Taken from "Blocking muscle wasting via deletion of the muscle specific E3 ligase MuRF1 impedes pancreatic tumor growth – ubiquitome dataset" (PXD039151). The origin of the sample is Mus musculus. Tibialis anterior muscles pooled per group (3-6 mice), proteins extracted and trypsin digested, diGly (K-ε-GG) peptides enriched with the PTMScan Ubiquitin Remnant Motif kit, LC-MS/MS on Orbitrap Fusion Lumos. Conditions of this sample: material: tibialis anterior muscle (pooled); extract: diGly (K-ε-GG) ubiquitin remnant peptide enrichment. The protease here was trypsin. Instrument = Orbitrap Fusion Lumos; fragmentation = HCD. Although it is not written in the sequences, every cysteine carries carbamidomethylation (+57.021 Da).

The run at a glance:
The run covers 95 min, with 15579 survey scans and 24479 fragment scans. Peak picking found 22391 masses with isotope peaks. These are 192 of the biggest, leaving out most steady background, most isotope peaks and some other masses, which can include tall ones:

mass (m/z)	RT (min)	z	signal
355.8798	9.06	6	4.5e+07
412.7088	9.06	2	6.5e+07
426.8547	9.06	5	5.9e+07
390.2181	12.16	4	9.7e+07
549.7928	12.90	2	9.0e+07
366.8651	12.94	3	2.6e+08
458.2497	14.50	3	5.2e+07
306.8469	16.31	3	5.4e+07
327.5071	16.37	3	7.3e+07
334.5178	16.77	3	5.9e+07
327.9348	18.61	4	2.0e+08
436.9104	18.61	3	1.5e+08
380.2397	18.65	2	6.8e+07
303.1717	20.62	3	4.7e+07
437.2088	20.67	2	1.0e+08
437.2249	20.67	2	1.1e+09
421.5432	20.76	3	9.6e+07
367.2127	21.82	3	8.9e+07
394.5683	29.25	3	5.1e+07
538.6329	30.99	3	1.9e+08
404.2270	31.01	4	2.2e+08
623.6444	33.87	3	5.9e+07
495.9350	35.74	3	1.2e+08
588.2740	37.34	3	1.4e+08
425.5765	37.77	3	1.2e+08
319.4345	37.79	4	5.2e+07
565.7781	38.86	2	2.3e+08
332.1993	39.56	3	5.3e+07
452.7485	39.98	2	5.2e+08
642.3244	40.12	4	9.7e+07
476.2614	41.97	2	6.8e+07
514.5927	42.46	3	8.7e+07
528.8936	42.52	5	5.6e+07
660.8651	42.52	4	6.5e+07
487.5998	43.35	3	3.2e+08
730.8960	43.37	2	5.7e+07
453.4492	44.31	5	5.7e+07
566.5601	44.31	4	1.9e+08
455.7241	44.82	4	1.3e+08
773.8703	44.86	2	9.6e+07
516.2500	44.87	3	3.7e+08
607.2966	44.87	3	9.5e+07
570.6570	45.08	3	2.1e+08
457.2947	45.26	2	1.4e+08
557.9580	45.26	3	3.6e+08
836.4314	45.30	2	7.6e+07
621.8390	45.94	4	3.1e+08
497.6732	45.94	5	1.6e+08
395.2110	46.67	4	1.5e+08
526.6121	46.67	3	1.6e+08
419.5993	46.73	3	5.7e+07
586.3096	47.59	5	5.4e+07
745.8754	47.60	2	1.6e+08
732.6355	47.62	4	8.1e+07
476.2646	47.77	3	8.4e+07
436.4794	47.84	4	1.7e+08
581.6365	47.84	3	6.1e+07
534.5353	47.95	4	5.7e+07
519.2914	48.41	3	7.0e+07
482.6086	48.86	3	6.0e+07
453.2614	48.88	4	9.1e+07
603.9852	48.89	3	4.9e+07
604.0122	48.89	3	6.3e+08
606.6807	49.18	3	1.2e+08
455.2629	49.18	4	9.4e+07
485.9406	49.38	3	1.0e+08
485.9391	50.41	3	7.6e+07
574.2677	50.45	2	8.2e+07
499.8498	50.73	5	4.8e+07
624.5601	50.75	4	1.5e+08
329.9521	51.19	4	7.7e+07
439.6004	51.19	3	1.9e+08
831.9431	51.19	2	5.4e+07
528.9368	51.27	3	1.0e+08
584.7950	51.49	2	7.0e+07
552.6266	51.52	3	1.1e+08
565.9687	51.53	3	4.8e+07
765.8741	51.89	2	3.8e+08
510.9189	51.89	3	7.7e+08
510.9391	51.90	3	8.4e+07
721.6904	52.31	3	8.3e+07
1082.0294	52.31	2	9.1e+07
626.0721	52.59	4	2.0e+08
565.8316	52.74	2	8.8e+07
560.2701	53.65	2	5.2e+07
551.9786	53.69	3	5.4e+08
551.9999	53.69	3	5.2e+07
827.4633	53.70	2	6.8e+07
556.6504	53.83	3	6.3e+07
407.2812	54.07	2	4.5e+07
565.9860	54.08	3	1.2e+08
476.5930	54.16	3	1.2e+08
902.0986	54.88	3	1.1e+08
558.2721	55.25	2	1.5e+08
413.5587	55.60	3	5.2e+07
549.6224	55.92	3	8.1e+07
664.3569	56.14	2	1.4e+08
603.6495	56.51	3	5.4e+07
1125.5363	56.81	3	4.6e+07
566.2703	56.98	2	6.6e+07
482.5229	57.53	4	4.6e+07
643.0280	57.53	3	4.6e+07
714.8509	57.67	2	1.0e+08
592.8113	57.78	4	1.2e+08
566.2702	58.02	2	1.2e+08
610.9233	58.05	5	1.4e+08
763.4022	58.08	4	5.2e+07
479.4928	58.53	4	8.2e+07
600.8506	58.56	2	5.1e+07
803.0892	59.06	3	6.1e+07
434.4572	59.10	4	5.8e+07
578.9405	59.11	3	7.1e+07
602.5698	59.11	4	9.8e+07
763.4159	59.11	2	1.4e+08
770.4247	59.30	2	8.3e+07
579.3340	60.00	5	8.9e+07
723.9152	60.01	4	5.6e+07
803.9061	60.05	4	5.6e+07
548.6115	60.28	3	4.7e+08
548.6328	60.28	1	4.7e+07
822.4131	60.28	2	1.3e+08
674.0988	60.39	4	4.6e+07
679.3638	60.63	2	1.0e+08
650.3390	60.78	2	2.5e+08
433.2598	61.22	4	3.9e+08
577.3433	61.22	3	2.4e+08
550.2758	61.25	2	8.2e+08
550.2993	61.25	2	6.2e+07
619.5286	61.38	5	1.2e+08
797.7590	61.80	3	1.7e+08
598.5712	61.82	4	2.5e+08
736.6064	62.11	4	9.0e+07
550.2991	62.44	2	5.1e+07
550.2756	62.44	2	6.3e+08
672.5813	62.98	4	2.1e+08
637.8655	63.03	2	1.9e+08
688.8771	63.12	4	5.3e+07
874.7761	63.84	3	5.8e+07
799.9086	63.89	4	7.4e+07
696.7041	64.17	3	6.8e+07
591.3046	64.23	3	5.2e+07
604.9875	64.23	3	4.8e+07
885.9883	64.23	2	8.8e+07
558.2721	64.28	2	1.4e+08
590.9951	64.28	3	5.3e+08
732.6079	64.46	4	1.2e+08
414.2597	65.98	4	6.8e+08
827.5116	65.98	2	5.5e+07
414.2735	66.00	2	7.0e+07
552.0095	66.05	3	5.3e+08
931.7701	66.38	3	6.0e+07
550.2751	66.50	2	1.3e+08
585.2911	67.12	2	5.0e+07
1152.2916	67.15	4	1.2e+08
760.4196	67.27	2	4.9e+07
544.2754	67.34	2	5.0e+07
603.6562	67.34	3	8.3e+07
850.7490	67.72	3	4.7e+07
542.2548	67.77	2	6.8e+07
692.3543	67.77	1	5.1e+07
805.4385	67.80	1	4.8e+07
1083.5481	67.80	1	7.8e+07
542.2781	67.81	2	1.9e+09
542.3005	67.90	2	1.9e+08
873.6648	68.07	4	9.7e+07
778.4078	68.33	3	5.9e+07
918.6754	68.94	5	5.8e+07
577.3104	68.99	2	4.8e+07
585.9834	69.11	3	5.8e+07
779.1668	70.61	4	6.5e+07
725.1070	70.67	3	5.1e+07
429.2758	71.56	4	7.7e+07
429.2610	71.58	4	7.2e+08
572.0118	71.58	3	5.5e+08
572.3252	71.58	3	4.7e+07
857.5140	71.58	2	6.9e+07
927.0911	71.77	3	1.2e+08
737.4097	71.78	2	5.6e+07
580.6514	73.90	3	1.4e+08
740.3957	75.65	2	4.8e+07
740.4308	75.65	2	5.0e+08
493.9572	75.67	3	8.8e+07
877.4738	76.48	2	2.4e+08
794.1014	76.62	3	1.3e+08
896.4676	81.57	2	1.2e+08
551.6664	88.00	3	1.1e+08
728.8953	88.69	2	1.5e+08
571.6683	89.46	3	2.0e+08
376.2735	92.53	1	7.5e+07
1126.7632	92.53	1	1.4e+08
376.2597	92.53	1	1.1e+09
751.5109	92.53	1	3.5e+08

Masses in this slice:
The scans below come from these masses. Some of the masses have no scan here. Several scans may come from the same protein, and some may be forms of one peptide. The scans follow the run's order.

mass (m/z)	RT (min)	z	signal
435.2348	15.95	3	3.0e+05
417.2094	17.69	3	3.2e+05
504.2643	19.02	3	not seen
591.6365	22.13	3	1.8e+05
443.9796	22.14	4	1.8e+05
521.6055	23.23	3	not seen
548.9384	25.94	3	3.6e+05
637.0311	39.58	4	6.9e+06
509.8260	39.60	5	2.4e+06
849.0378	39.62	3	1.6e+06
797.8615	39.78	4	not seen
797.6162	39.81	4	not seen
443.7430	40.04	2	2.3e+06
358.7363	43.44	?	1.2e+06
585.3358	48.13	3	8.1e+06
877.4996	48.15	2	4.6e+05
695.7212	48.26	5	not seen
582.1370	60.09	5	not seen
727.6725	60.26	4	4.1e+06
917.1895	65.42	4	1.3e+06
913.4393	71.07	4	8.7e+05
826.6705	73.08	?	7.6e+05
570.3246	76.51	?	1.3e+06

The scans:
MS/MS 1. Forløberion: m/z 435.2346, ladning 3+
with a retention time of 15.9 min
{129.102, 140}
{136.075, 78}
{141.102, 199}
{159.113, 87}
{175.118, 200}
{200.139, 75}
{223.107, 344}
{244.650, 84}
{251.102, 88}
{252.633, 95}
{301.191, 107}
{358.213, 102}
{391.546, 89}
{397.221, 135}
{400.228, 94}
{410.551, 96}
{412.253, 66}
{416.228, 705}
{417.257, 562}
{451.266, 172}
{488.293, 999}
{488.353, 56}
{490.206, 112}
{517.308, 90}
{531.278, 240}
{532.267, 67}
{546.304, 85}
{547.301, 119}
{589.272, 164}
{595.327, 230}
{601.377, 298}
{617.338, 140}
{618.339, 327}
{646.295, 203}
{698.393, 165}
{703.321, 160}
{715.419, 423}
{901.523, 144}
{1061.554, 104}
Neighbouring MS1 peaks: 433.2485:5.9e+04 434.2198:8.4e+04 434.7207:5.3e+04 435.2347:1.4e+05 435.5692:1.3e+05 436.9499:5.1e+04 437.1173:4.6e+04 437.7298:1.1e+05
Potential peptides:
- K(gg)CSVNLANKR (99%)
Source protein: Four and a half LIM domains protein 1 (Fhl1, P97447)
Matched peaks: y1 175.118 | y4++ 244.650 | y5++ 301.191 | y6++ 358.213 | y3-NH3 400.228 | y3 417.257 | y8++ 451.266 | y4 488.293 | b3 490.206 | y9++ 531.278 | b4 589.272 | y5 601.377 | y6-NH3 698.393 | b5 703.321 | y6 715.419 | y8 901.523 | y9 1061.554

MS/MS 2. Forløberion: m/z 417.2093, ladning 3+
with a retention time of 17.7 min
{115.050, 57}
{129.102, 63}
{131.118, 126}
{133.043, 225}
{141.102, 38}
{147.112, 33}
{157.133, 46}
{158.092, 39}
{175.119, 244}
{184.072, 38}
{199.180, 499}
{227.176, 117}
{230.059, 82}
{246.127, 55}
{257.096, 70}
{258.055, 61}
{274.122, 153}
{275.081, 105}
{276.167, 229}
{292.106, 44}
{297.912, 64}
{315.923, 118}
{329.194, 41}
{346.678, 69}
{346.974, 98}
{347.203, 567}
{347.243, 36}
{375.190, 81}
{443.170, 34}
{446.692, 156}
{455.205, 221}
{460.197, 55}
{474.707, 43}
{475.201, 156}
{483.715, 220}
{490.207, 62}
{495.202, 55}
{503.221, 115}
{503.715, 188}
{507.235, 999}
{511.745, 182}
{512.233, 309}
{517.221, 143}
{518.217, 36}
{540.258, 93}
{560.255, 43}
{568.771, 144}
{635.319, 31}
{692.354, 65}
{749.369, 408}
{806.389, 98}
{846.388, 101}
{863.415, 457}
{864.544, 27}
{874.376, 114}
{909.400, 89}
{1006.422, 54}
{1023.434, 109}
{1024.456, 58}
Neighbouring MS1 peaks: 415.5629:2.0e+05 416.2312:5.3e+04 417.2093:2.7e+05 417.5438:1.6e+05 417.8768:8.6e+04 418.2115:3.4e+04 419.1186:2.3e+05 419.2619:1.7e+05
Potential peptides:
- ILCNK(gg)CATR (99%)
Source protein: Four and a half LIM domains protein 1 (Fhl1, P97447)
Matched peaks: immonium C(cam) 133.043 | y1-NH3 158.092 | y1 175.119 | a2 199.180 | b2 227.176 | internal LC-CO 246.127 | internal LC 274.122 | internal CN 275.081 | y2 276.167 | y3-H2O 329.194 | y3 347.203 | y5++ 375.190 | y4-NH3 490.207 | y7-H2O++ 503.221 | y7-NH3++ 503.715 | y4 507.235 | y7++ 512.233 | internal CNK(gg) 517.221 | y8-NH3++ 560.255 | y8++ 568.771 | y5 749.369 | y6-NH3 846.388 | y6 863.415 | y7-NH3 1006.422 | y7 1023.434

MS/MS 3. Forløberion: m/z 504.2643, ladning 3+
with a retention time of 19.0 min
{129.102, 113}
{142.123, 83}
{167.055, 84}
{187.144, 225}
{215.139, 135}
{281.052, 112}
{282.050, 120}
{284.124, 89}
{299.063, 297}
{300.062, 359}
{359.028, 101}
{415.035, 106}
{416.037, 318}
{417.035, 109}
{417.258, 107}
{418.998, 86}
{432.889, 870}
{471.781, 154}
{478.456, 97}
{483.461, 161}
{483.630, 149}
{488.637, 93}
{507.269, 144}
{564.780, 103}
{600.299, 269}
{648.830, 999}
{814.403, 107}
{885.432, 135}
Potential peptides:
- LTPADKAEHMK(gg)R (99%)
Source protein: Lipid droplet-regulating VLDL assembly factor AUP1 (Aup1, P70295)
Matched peaks: a2 187.144 | b2 215.139 | internal PAD 284.124 | y2 417.258 | y10+++ 432.889 | y7++ 507.269 | y8++ 564.780 | y9++ 600.299 | y10++ 648.830 | y5 814.403 | y6 885.432

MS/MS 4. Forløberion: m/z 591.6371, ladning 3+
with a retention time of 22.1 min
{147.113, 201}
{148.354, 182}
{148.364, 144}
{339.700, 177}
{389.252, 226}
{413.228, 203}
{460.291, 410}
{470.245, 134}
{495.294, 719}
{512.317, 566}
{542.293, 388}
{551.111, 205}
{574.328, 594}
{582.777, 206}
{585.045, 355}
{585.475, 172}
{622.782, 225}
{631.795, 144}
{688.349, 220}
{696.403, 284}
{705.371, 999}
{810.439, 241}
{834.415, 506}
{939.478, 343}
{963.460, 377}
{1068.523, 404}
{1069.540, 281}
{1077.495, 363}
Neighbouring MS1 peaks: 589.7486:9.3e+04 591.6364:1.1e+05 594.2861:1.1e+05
Potential peptides:
- KVLGNPSNEEMNAK(gg)K (95%)
Source protein: Myosin light chain 1/3, skeletal muscle isoform (Myl1, P05977)
Matched peaks: y1 147.113 | b7-H2O++ 339.700 | y2 389.252 | y3 460.291 | b9++ 470.245 | b5-NH3 495.294 | b5 512.317 | y4 574.328 | y9++ 582.777 | y10-NH3++ 622.782 | y5-NH3 688.349 | b7 696.403 | y5 705.371 | b8 810.439 | y6 834.415 | b9 939.478 | y7 963.460 | b10 1068.523 | y8 1077.495

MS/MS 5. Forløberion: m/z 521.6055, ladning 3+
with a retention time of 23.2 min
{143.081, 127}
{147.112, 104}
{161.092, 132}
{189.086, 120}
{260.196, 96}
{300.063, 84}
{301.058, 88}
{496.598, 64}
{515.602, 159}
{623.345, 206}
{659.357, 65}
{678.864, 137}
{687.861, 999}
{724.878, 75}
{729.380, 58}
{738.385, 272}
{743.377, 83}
Potential peptides:
- STEERESK(gg)ELLK (90%)
Source protein: E3 ubiquitin-protein ligase TRIM7 (Trim7, Q923T7)
Matched peaks: y1 147.112 | a2 161.092 | b2 189.086 | y2 260.196 | parent-H2O+++ 515.602 | y9++ 623.345 | y10-H2O++ 678.864 | y10++ 687.861 | y11-H2O++ 729.380 | y11++ 738.385

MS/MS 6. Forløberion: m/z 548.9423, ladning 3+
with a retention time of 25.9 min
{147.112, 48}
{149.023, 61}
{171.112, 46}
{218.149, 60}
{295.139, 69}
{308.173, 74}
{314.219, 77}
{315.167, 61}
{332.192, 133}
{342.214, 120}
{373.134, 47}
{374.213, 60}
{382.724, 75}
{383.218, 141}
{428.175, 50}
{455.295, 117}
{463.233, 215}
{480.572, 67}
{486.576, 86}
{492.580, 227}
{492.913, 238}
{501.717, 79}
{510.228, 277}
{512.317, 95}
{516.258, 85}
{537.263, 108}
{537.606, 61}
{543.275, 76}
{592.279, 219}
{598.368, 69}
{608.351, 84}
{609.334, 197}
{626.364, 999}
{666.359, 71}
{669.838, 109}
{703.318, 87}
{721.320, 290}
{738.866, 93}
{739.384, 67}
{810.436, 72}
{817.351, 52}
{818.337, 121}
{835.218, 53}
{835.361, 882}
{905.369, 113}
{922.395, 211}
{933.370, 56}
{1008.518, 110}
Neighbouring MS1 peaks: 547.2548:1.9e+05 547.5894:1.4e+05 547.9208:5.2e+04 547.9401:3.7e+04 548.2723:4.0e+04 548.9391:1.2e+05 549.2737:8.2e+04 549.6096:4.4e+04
Potential peptides:
- K(gg)VLGNPSNEEMNAK (90%)
Source protein: Myosin light chain 1/3, skeletal muscle isoform (Myl1, P05977)
Matched peaks: y1 147.112 | internal LG 171.112 | y2 218.149 | a2 314.219 | y3-NH3 315.167 | y3 332.192 | b2 342.214 | internal NEE 373.134 | internal PSNE 428.175 | b3 455.295 | y4 463.233 | y9-NH3++ 501.717 | y9++ 510.228 | b4 512.317 | y5 592.279 | a5 598.368 | b5-H2O 608.351 | b5-NH3 609.334 | b5 626.364 | y6-H2O 703.318 | y6 721.320 | b7 810.436 | y7-H2O 817.351 | y7-NH3 818.337 | y7 835.361 | y8-NH3 905.369 | y8 922.395

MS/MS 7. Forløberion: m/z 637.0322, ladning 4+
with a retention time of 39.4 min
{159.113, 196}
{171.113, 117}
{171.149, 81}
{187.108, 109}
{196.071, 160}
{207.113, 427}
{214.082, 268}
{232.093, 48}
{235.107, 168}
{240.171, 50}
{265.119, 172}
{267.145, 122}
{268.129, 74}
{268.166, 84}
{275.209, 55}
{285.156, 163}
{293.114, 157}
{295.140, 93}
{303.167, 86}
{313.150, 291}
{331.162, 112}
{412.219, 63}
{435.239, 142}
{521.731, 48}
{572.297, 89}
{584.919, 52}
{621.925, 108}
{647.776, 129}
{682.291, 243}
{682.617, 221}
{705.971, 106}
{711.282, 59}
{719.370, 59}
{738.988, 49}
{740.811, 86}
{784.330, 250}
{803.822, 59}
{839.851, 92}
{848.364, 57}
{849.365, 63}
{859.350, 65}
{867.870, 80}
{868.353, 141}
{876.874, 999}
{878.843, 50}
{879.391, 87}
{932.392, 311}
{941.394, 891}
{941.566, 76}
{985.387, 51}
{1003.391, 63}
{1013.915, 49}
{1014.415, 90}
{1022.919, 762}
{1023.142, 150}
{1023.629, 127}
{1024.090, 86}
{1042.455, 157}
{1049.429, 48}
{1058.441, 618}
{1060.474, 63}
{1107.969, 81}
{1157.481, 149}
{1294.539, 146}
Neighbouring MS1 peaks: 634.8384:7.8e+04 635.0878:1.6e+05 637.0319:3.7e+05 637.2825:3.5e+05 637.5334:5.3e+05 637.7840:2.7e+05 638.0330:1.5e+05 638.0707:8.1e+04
Potential peptides:
- GSSVVAYEGQSWHDYCFHCKK (99%)
Source protein: Four and a half LIM domains protein 1 (Fhl1, P97447)
Matched peaks: internal SV-CO 159.113 | internal VA 171.113 | internal SV 187.108 | internal AY-CO 207.113 | b3-H2O 214.082 | b3 232.093 | internal AY 235.107 | internal YE-CO 265.119 | y2 275.209 | internal YE 293.114 | a4 303.167 | b4-H2O 313.150 | b4 331.162 | b5-H2O 412.219 | y3 435.239 | y7++ 521.731 | y4 572.297 | y13+++ 584.919 | y9++ 647.776 | y15+++ 682.291 | y16+++ 705.971 | y5 719.370 | y17+++ 738.988 | y10++ 740.811 | y11++ 784.330 | y12-NH3++ 839.851 | y12++ 848.364 | y13-H2O++ 867.870 | y13-NH3++ 868.353 | y13++ 876.874 | y6 879.391 | y14-H2O++ 932.392 | y14++ 941.394 | y15-H2O++ 1013.915 | y15-NH3++ 1014.415 | y15++ 1022.919 | y7 1042.455 | y16-H2O++ 1049.429 | y16++ 1058.441 | y17++ 1107.969 | y8 1157.481 | y9 1294.539

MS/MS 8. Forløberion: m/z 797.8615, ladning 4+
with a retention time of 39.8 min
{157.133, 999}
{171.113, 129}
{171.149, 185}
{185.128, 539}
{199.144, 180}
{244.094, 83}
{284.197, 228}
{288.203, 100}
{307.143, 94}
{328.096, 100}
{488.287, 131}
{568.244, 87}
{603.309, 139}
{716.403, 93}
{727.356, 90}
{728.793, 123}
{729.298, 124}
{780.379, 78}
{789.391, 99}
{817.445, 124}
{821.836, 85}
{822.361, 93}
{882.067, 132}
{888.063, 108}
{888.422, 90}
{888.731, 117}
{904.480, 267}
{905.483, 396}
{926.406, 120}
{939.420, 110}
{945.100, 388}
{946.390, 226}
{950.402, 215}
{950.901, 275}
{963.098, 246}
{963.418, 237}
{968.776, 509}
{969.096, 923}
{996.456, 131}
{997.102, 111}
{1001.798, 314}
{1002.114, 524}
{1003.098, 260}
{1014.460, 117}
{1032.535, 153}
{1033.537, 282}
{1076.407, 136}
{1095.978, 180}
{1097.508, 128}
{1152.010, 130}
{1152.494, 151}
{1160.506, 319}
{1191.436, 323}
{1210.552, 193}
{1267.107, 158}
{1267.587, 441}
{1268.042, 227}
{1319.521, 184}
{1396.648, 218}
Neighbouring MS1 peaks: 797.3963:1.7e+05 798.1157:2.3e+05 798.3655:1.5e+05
Potential peptides:
- AIVAGDQ(deam)NVEYKGTVWHKDCFTCSNCK (45%)
- AIVAGDQN(deam)VEYKGTVWHKDCFTCSNCK (40%)
- AIVAGDQNVEYKGTVWHKDCFTCSNCK with an M+1 precursor (10%)
Source protein: Four and a half LIM domains protein 1 (Fhl1, P97447)
Matched peaks under the best match: a2 157.133 | internal VA 171.113 | b2 185.128 | internal Q(deam)N 244.094 | b3 284.197 | y2 307.143 | y11++ 728.793 | y11++ M+1 729.298 | y12++ 821.836 | y21+++ 888.063 | y22+++ 926.406 | y15++ 950.402 | y15++ M+1 950.901 | y24+++ 969.096 | y25+++ 1002.114 | y16++ 1014.460 | y8 1076.407 | y17++ 1095.978 | y18-NH3++ 1152.010 | y18++ 1160.506 | y9 1191.436 | b21++ 1210.552 | y10 1319.521

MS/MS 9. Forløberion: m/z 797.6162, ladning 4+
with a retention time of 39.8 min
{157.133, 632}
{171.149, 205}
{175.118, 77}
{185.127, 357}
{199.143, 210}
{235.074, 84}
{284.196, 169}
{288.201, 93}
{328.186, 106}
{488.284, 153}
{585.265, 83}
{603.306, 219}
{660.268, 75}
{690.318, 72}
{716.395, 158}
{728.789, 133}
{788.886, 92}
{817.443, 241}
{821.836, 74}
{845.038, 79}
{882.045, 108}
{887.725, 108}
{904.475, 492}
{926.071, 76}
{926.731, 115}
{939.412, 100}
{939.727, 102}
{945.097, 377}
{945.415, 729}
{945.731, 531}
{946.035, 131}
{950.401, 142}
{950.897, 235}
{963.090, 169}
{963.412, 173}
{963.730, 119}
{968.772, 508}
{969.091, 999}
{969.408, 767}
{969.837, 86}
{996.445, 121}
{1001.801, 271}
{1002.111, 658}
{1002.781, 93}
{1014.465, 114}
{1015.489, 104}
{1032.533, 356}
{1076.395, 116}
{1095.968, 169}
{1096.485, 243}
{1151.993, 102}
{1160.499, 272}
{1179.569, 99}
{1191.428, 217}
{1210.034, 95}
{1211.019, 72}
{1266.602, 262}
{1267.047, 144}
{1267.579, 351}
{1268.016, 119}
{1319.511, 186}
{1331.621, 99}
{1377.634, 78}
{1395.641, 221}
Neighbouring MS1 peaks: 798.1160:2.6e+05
Potential peptides:
- AIVAGDQNVEYKGTVWHKDCFTCSNCK (99%)
Source protein: Four and a half LIM domains protein 1 (Fhl1, P97447)
Matched peaks: a2 157.133 | b2 185.127 | b3 284.196 | y10++ 660.268 | y11++ 728.789 | y12++ 821.836 | y20+++ 845.038 | y21+++ 887.725 | y22+++ 926.071 | y15++ 950.401 | y15++ M+1 950.897 | y24+++ 968.772 | y16++ 1014.465 | y8 1076.395 | y17++ 1095.968 | y18-NH3++ 1151.993 | y18++ 1160.499 | y9 1191.428 | y19++ 1210.034 | y20++ 1267.047 | y10 1319.511 | b23-H2O++ 1331.621
Likely interfering peptide: VVESM(ox)QSTLDAEIR [z=2] - y1 175.118 | b2 199.143 | y2 288.201 | b3 328.186 | y4 488.284 | y5 603.306 | y6 716.395 | y7 817.443 | y8 904.475 | y9 1032.533 | y10 1179.569 | y11 1266.602 | y12 1395.641

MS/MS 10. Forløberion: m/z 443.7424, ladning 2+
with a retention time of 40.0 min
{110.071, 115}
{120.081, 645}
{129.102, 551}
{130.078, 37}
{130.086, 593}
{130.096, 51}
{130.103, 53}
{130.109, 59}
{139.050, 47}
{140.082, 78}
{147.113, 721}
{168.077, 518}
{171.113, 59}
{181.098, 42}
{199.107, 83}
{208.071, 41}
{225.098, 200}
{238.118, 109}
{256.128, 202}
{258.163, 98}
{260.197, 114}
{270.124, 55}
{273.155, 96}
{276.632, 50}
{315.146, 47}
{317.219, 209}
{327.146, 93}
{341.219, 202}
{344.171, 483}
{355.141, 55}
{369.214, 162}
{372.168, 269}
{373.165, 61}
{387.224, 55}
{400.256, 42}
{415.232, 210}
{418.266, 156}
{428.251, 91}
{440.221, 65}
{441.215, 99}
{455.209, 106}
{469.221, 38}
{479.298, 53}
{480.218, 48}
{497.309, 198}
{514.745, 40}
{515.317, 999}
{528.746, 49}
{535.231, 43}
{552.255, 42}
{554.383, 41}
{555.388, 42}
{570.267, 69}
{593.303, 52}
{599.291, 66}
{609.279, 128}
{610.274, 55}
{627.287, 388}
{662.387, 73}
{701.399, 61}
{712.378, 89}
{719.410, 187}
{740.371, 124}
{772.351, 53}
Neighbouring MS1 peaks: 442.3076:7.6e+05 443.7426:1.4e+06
Potential peptides: unidentified

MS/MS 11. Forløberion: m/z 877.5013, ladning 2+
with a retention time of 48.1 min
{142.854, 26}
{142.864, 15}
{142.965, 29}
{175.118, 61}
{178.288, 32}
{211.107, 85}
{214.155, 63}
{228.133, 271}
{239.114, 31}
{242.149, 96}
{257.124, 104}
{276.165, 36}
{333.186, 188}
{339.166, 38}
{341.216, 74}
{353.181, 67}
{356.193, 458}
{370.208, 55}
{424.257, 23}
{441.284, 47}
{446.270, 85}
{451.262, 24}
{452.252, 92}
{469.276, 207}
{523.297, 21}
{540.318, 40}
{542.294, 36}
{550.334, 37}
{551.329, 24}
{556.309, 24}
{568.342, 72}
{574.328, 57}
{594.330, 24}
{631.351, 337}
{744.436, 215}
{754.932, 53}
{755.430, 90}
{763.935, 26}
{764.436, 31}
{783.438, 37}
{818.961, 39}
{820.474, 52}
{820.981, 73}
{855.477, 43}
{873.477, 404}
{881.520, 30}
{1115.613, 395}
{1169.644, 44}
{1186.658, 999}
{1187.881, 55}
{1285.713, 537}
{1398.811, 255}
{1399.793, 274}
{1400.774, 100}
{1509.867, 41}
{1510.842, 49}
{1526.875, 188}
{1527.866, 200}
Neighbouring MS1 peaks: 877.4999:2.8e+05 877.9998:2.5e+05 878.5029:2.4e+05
Potential peptides:
- VQQLVAK(gg)ELGQIGTR (99%)
Source protein: Lipid droplet-regulating VLDL assembly factor AUP1 (Aup1, P70295)
Matched peaks: y1 175.118 | b2-NH3 211.107 | internal QL-CO 214.155 | b2 228.133 | internal QL 242.149 | internal QQ 257.124 | y2 276.165 | y3 333.186 | b3-NH3 339.166 | internal QLV 341.216 | b3 356.193 | internal QQL 370.208 | y4 446.270 | b4-H2O 451.262 | b4-NH3 452.252 | b4 469.276 | internal VAK(gg)E 542.294 | b5-H2O 550.334 | y5-H2O 556.309 | b5 568.342 | y5 574.328 | y6 631.351 | y7 744.436 | y13-H2O++ 754.932 | y13-NH3++ 755.430 | y13++ 763.935 | y13++ M+1 764.436 | y14-H2O++ 818.961 | y8-H2O 855.477 | y8 873.477 | b7 881.520 | y9 1115.613 | y10 1186.658 | y11 1285.713 | y12 1398.811 | y13 1526.875 | y13 M+1 1527.866

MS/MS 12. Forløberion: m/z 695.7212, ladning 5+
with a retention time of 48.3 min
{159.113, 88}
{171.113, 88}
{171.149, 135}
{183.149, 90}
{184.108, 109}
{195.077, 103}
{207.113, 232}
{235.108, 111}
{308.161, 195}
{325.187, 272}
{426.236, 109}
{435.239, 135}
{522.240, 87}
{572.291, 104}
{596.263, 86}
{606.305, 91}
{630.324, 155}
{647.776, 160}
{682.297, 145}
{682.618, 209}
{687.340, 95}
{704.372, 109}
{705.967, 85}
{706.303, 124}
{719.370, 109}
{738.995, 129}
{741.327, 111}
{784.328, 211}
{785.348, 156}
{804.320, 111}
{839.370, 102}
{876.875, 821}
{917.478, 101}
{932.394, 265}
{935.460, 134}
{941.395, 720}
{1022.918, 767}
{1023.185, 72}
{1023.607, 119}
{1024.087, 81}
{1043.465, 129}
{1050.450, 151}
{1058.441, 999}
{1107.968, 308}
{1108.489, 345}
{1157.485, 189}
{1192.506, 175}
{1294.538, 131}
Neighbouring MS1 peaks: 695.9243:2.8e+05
Potential peptides:
- NPITGFGK(gg)GSSVVAYEGQSWHDYCFHCKK with an M+1 precursor (99%)
Source protein: Four and a half LIM domains protein 1 (Fhl1, P97447)
Matched peaks: internal VA 171.113 | a2 184.108 | b2-NH3 195.077 | internal AY-CO 207.113 | internal AY 235.108 | b3-NH3 308.161 | b3 325.187 | b4 426.236 | y3 435.239 | y4 572.291 | b6 630.324 | y9++ 647.776 | y15+++ 682.297 | b7 687.340 | y16+++ 705.967 | y16+++ M+1 706.303 | y5 719.370 | y17+++ 738.995 | y11++ 784.328 | y12-H2O++ 839.370 | y13++ 876.875 | y14-H2O++ 932.394 | y14++ 941.395 | y15++ 1022.918 | y16++ 1058.441 | y17++ 1107.968 | y8 1157.485 | y19-NH3++ 1192.506 | y9 1294.538

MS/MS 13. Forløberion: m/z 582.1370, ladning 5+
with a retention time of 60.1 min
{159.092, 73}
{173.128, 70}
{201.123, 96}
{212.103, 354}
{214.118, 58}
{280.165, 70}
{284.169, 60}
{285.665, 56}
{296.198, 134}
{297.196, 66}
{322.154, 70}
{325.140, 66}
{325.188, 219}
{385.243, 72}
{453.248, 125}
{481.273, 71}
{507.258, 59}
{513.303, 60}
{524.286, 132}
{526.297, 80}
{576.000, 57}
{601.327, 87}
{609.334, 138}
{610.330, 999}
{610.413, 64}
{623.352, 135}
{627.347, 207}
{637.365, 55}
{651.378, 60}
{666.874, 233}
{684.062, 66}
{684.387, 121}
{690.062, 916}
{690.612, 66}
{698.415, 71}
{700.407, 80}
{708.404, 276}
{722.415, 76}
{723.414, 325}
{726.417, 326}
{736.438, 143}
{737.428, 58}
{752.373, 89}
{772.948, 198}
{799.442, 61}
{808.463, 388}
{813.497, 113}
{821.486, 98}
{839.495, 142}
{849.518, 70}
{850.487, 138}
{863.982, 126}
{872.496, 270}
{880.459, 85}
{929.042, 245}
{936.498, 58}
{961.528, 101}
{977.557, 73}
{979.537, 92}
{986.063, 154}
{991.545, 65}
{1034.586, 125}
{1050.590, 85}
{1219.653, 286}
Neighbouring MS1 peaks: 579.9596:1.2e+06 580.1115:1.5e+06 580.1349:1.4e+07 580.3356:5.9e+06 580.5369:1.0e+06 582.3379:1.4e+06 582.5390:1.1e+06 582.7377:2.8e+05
Potential peptides:
- VTIAQGGVLPNIQAVLLPK(gg)KTETHHK (95%)
- VTIAQGGVLPNIQAVLLPKK(gg)TETHHK (5%)
Too few site-determining ions to place the modification firmly.
Source protein: Histone H2A type 1-K (H2ac15, Q8CGP7)
Matched peaks under the best match: a2 173.128 | b2 201.123 | internal PN 212.103 | internal GGV 214.118 | y2 284.169 | b3-H2O 296.198 | internal LPN 325.188 | b4 385.243 | internal PNIQ 453.248 | b5 513.303 | internal PNIQA 524.286 | y9-H2O++ 601.327 | b7-H2O 609.334 | y9++ 610.330 | internal PNIQAV 623.352 | b7 627.347 | y10++ 666.874 | y17+++ 690.062 | a8 698.415 | b8-H2O 708.404 | y11++ 723.414 | b8 726.417 | y6 752.373 | y12++ 772.948 | y13++ 808.463 | b9-H2O 821.486 | b9 839.495 | y14-NH3++ 863.982 | y14++ 872.496 | y7 880.459 | y15++ 929.042 | y16-NH3++ 977.557 | y16++ 986.063 | y17++ 1034.586 | b11 1050.590 | y9 1219.653

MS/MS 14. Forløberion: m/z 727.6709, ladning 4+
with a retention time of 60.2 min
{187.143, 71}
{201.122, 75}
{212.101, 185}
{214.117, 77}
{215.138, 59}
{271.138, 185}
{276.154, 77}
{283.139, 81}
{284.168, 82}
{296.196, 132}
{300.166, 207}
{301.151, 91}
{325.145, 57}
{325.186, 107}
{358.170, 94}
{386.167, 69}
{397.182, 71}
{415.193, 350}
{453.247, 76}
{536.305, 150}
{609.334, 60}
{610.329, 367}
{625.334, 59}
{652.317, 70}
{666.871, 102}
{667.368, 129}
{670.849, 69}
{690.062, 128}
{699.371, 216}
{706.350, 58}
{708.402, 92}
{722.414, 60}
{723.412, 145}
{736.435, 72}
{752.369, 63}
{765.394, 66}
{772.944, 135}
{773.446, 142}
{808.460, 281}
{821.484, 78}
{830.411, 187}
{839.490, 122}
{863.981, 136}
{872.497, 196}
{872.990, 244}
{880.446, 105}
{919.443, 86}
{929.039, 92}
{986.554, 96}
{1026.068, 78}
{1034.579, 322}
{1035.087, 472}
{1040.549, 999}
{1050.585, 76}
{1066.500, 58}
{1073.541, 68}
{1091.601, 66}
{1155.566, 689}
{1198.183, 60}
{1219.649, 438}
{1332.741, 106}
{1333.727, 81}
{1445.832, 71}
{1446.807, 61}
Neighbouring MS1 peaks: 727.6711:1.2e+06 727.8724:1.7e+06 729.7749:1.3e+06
Potential peptides:
- VTIAQGGVLPNIQAVLLPK(gg)KTETHHK with an M+1 precursor (75%)
- VTIAQGGVLPNIQAVLLPKK(gg)TETHHK with an M+1 precursor (10%)
Too few site-determining ions to place the modification firmly.
Source protein: Histone H2A type 1-K (H2ac15, Q8CGP7)
Matched peaks under the best match: b2 201.122 | internal GGV 214.117 | y2 284.168 | b3-H2O 296.196 | internal LPN 325.186 | internal PNIQ 453.247 | b7-H2O 609.334 | y9++ 610.329 | y10++ 666.871 | y10++ M+1 667.368 | y17+++ 690.062 | b8-H2O 708.402 | y11++ 723.412 | y6 752.369 | y12++ 772.944 | y12++ M+1 773.446 | y13++ 808.460 | b9-H2O 821.484 | b9 839.490 | y14-NH3++ 863.981 | y14++ 872.497 | y7 880.446 | y15++ 929.039 | y17-NH3++ 1026.068 | y17++ 1034.579 | y17++ M+1 1035.087 | b11 1050.585 | y9 1219.649 | y10 1332.741 | y11 1445.832

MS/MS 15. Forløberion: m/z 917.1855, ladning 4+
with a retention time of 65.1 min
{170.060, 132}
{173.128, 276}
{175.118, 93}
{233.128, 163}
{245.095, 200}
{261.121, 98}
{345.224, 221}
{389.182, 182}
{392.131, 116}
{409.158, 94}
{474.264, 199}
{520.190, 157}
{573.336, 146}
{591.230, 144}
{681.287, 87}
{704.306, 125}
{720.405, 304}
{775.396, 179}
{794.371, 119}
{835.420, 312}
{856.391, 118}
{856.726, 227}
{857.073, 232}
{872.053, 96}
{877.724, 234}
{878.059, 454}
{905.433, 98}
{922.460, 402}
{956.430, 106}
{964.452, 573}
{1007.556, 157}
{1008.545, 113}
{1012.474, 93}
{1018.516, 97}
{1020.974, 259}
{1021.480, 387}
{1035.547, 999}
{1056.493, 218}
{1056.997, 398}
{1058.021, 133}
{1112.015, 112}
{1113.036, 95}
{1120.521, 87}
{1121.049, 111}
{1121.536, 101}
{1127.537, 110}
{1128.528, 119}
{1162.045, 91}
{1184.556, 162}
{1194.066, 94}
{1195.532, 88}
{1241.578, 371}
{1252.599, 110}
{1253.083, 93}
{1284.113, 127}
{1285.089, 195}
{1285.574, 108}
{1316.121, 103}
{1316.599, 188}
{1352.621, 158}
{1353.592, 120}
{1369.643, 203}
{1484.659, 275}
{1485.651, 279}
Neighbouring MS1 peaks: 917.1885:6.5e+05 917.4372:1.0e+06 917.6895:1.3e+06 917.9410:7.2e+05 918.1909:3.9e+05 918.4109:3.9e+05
Potential peptides:
- KIEFEQFLPM(ox)M(ox)QAISNNKDQGGYEDFVEGLR (99%)
Source protein: Myosin light chain 1/3, skeletal muscle isoform (Myl1, P05977)
Matched peaks: y1 175.118 | internal PM(ox) 245.095 | y3 345.224 | internal PM(ox)M(ox) 392.131 | y4 474.264 | internal PM(ox)M(ox)Q 520.190 | y5 573.336 | internal PM(ox)M(ox)QAI 704.306 | y6 720.405 | b6 775.396 | y7 835.420 | y23+++ 877.724 | y23+++ M+1 878.059 | b7-NH3 905.433 | b7 922.460 | y17++ 964.452 | a8 1007.556 | y18-NH3++ 1012.474 | b8-NH3 1018.516 | y18++ 1020.974 | y18++ M+1 1021.480 | b8 1035.547 | y19++ 1056.493 | y19++ M+1 1056.997 | y20-NH3++ 1112.015 | y20++ 1120.521 | y9 1127.537 | y21-CH4SO++ 1162.045 | y10 1184.556 | y21++ 1194.066 | y11 1241.578 | y12-NH3 1352.621 | y12 1369.643 | y13 1484.659 | y13 M+1 1485.651

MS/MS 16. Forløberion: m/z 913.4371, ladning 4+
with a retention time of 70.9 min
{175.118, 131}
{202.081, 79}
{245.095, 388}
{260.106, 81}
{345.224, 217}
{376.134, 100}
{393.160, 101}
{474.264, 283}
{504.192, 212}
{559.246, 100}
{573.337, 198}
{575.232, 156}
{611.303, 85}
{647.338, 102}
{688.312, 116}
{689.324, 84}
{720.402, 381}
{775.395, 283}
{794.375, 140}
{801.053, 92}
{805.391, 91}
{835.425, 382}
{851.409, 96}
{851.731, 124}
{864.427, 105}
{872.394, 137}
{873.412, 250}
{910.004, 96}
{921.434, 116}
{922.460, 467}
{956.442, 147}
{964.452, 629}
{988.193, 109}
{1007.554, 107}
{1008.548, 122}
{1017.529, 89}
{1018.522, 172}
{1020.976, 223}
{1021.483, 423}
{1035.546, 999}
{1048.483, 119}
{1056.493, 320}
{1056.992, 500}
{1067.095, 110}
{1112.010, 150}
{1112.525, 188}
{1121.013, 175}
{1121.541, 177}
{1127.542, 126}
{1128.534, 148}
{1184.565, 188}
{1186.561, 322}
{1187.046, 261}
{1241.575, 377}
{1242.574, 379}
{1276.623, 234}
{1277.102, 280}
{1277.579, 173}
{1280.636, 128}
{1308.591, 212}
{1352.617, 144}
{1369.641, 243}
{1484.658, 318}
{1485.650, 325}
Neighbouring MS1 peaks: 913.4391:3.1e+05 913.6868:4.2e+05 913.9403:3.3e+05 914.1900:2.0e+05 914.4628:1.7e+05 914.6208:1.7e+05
Potential peptides:
- KIEFEQFLPM(ox)MQAISNNKDQGGYEDFVEGLR with an M+1 precursor (20%)
- KIEFEQFLPM(ox)MQAISN(deam)NKDQGGYEDFVEGLR (20%)
- KIEFEQFLPM(ox)MQAISNN(deam)KDQGGYEDFVEGLR (15%)
- KIEFEQFLPMM(ox)QAISN(deam)NKDQGGYEDFVEGLR (10%)
Source protein: Myosin light chain 1/3, skeletal muscle isoform (Myl1, P05977), if the peptide is right
Matched peaks under the best match: y1 175.118 | internal SN 202.081 | internal PM(ox) 245.095 | internal MQ 260.106 | y3 345.224 | internal PM(ox)M 376.134 | y4 474.264 | internal PM(ox)MQ 504.192 | y5 573.337 | internal PM(ox)MQA 575.232 | b5 647.338 | internal PM(ox)MQAI 688.312 | y6 720.402 | b6 775.395 | b13++ 805.391 | y7 835.425 | y23+++ 872.394 | b7 922.460 | y17++ 964.452 | a8 1007.554 | a8 M+1 1008.548 | b8-H2O 1017.529 | b8-NH3 1018.522 | y18++ 1020.976 | y18++ M+1 1021.483 | b8 1035.546 | y19++ 1056.493 | y19++ M+1 1056.992 | y20-NH3++ 1112.010 | y9 1127.542 | y10 1184.565 | y11 1241.575 | y11 M+1 1242.574 | y12-NH3 1352.617 | y12 1369.641 | y13 1484.658 | y13 M+1 1485.650

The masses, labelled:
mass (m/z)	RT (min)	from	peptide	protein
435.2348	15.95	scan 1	K(gg)CSVNLANKR	Fhl1
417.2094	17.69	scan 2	ILCNK(gg)CATR	Fhl1
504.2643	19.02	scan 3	LTPADKAEHMK(gg)R	Aup1
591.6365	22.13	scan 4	KVLGNPSNEEMNAK(gg)K	Myl1
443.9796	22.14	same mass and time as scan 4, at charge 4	KVLGNPSNEEMNAK(gg)K	Myl1
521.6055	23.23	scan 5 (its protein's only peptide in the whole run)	STEERESK(gg)ELLK	Trim7 (rests on one peptide)
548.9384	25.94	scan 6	K(gg)VLGNPSNEEMNAK	Myl1
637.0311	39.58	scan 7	GSSVVAYEGQSWHDYCFHCKK	Fhl1
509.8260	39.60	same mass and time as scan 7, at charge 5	GSSVVAYEGQSWHDYCFHCKK	Fhl1
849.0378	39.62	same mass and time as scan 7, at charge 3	GSSVVAYEGQSWHDYCFHCKK	Fhl1
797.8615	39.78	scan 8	AIVAGDQ(deam)NVEYKGTVWHKDCFTCSNCK (modification uncertain)	Fhl1
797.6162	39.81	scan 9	AIVAGDQNVEYKGTVWHKDCFTCSNCK	Fhl1
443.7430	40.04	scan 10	unlabelled	-
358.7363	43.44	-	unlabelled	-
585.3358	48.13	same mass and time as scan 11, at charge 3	VQQLVAK(gg)ELGQIGTR	Aup1
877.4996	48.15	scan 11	VQQLVAK(gg)ELGQIGTR	Aup1
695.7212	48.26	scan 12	NPITGFGK(gg)GSSVVAYEGQSWHDYCFHCKK with an M+1 precursor	Fhl1
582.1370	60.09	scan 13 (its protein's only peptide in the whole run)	VTIAQGGVLPNIQAVLLPK(gg)KTETHHK (site uncertain)	H2ac15 (rests on one peptide)
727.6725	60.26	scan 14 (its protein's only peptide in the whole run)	VTIAQGGVLPNIQAVLLPK(gg)KTETHHK with an M+1 precursor (site uncertain)	H2ac15 (rests on one peptide)
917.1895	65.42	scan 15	KIEFEQFLPM(ox)M(ox)QAISNNKDQGGYEDFVEGLR	Myl1
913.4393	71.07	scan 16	KIEFEQFLPM(ox)MQAISNNKDQGGYEDFVEGLR with an M+1 precursor (only a guess)	Myl1, if the peptide is right
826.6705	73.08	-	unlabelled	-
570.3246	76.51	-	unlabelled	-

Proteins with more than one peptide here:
- Scans 1, 2, 7, 8, 9 and 12: 5 peptides of Four and a half LIM domains protein 1 (Fhl1, P97447). These scans cover residues 87-95, 107-133 and 226-263 of its 280 residues.
- Scans 3 and 11: 2 peptides of Lipid droplet-regulating VLDL assembly factor AUP1 (Aup1, P70295). These scans cover residues 244-270 of its 410 residues.
- Scans 4, 6 and 15: 3 peptides of Myosin light chain 1/3, skeletal muscle isoform (Myl1, P05977). These scans cover residues 87-131 of its 188 residues. Scan 16 may belong here too.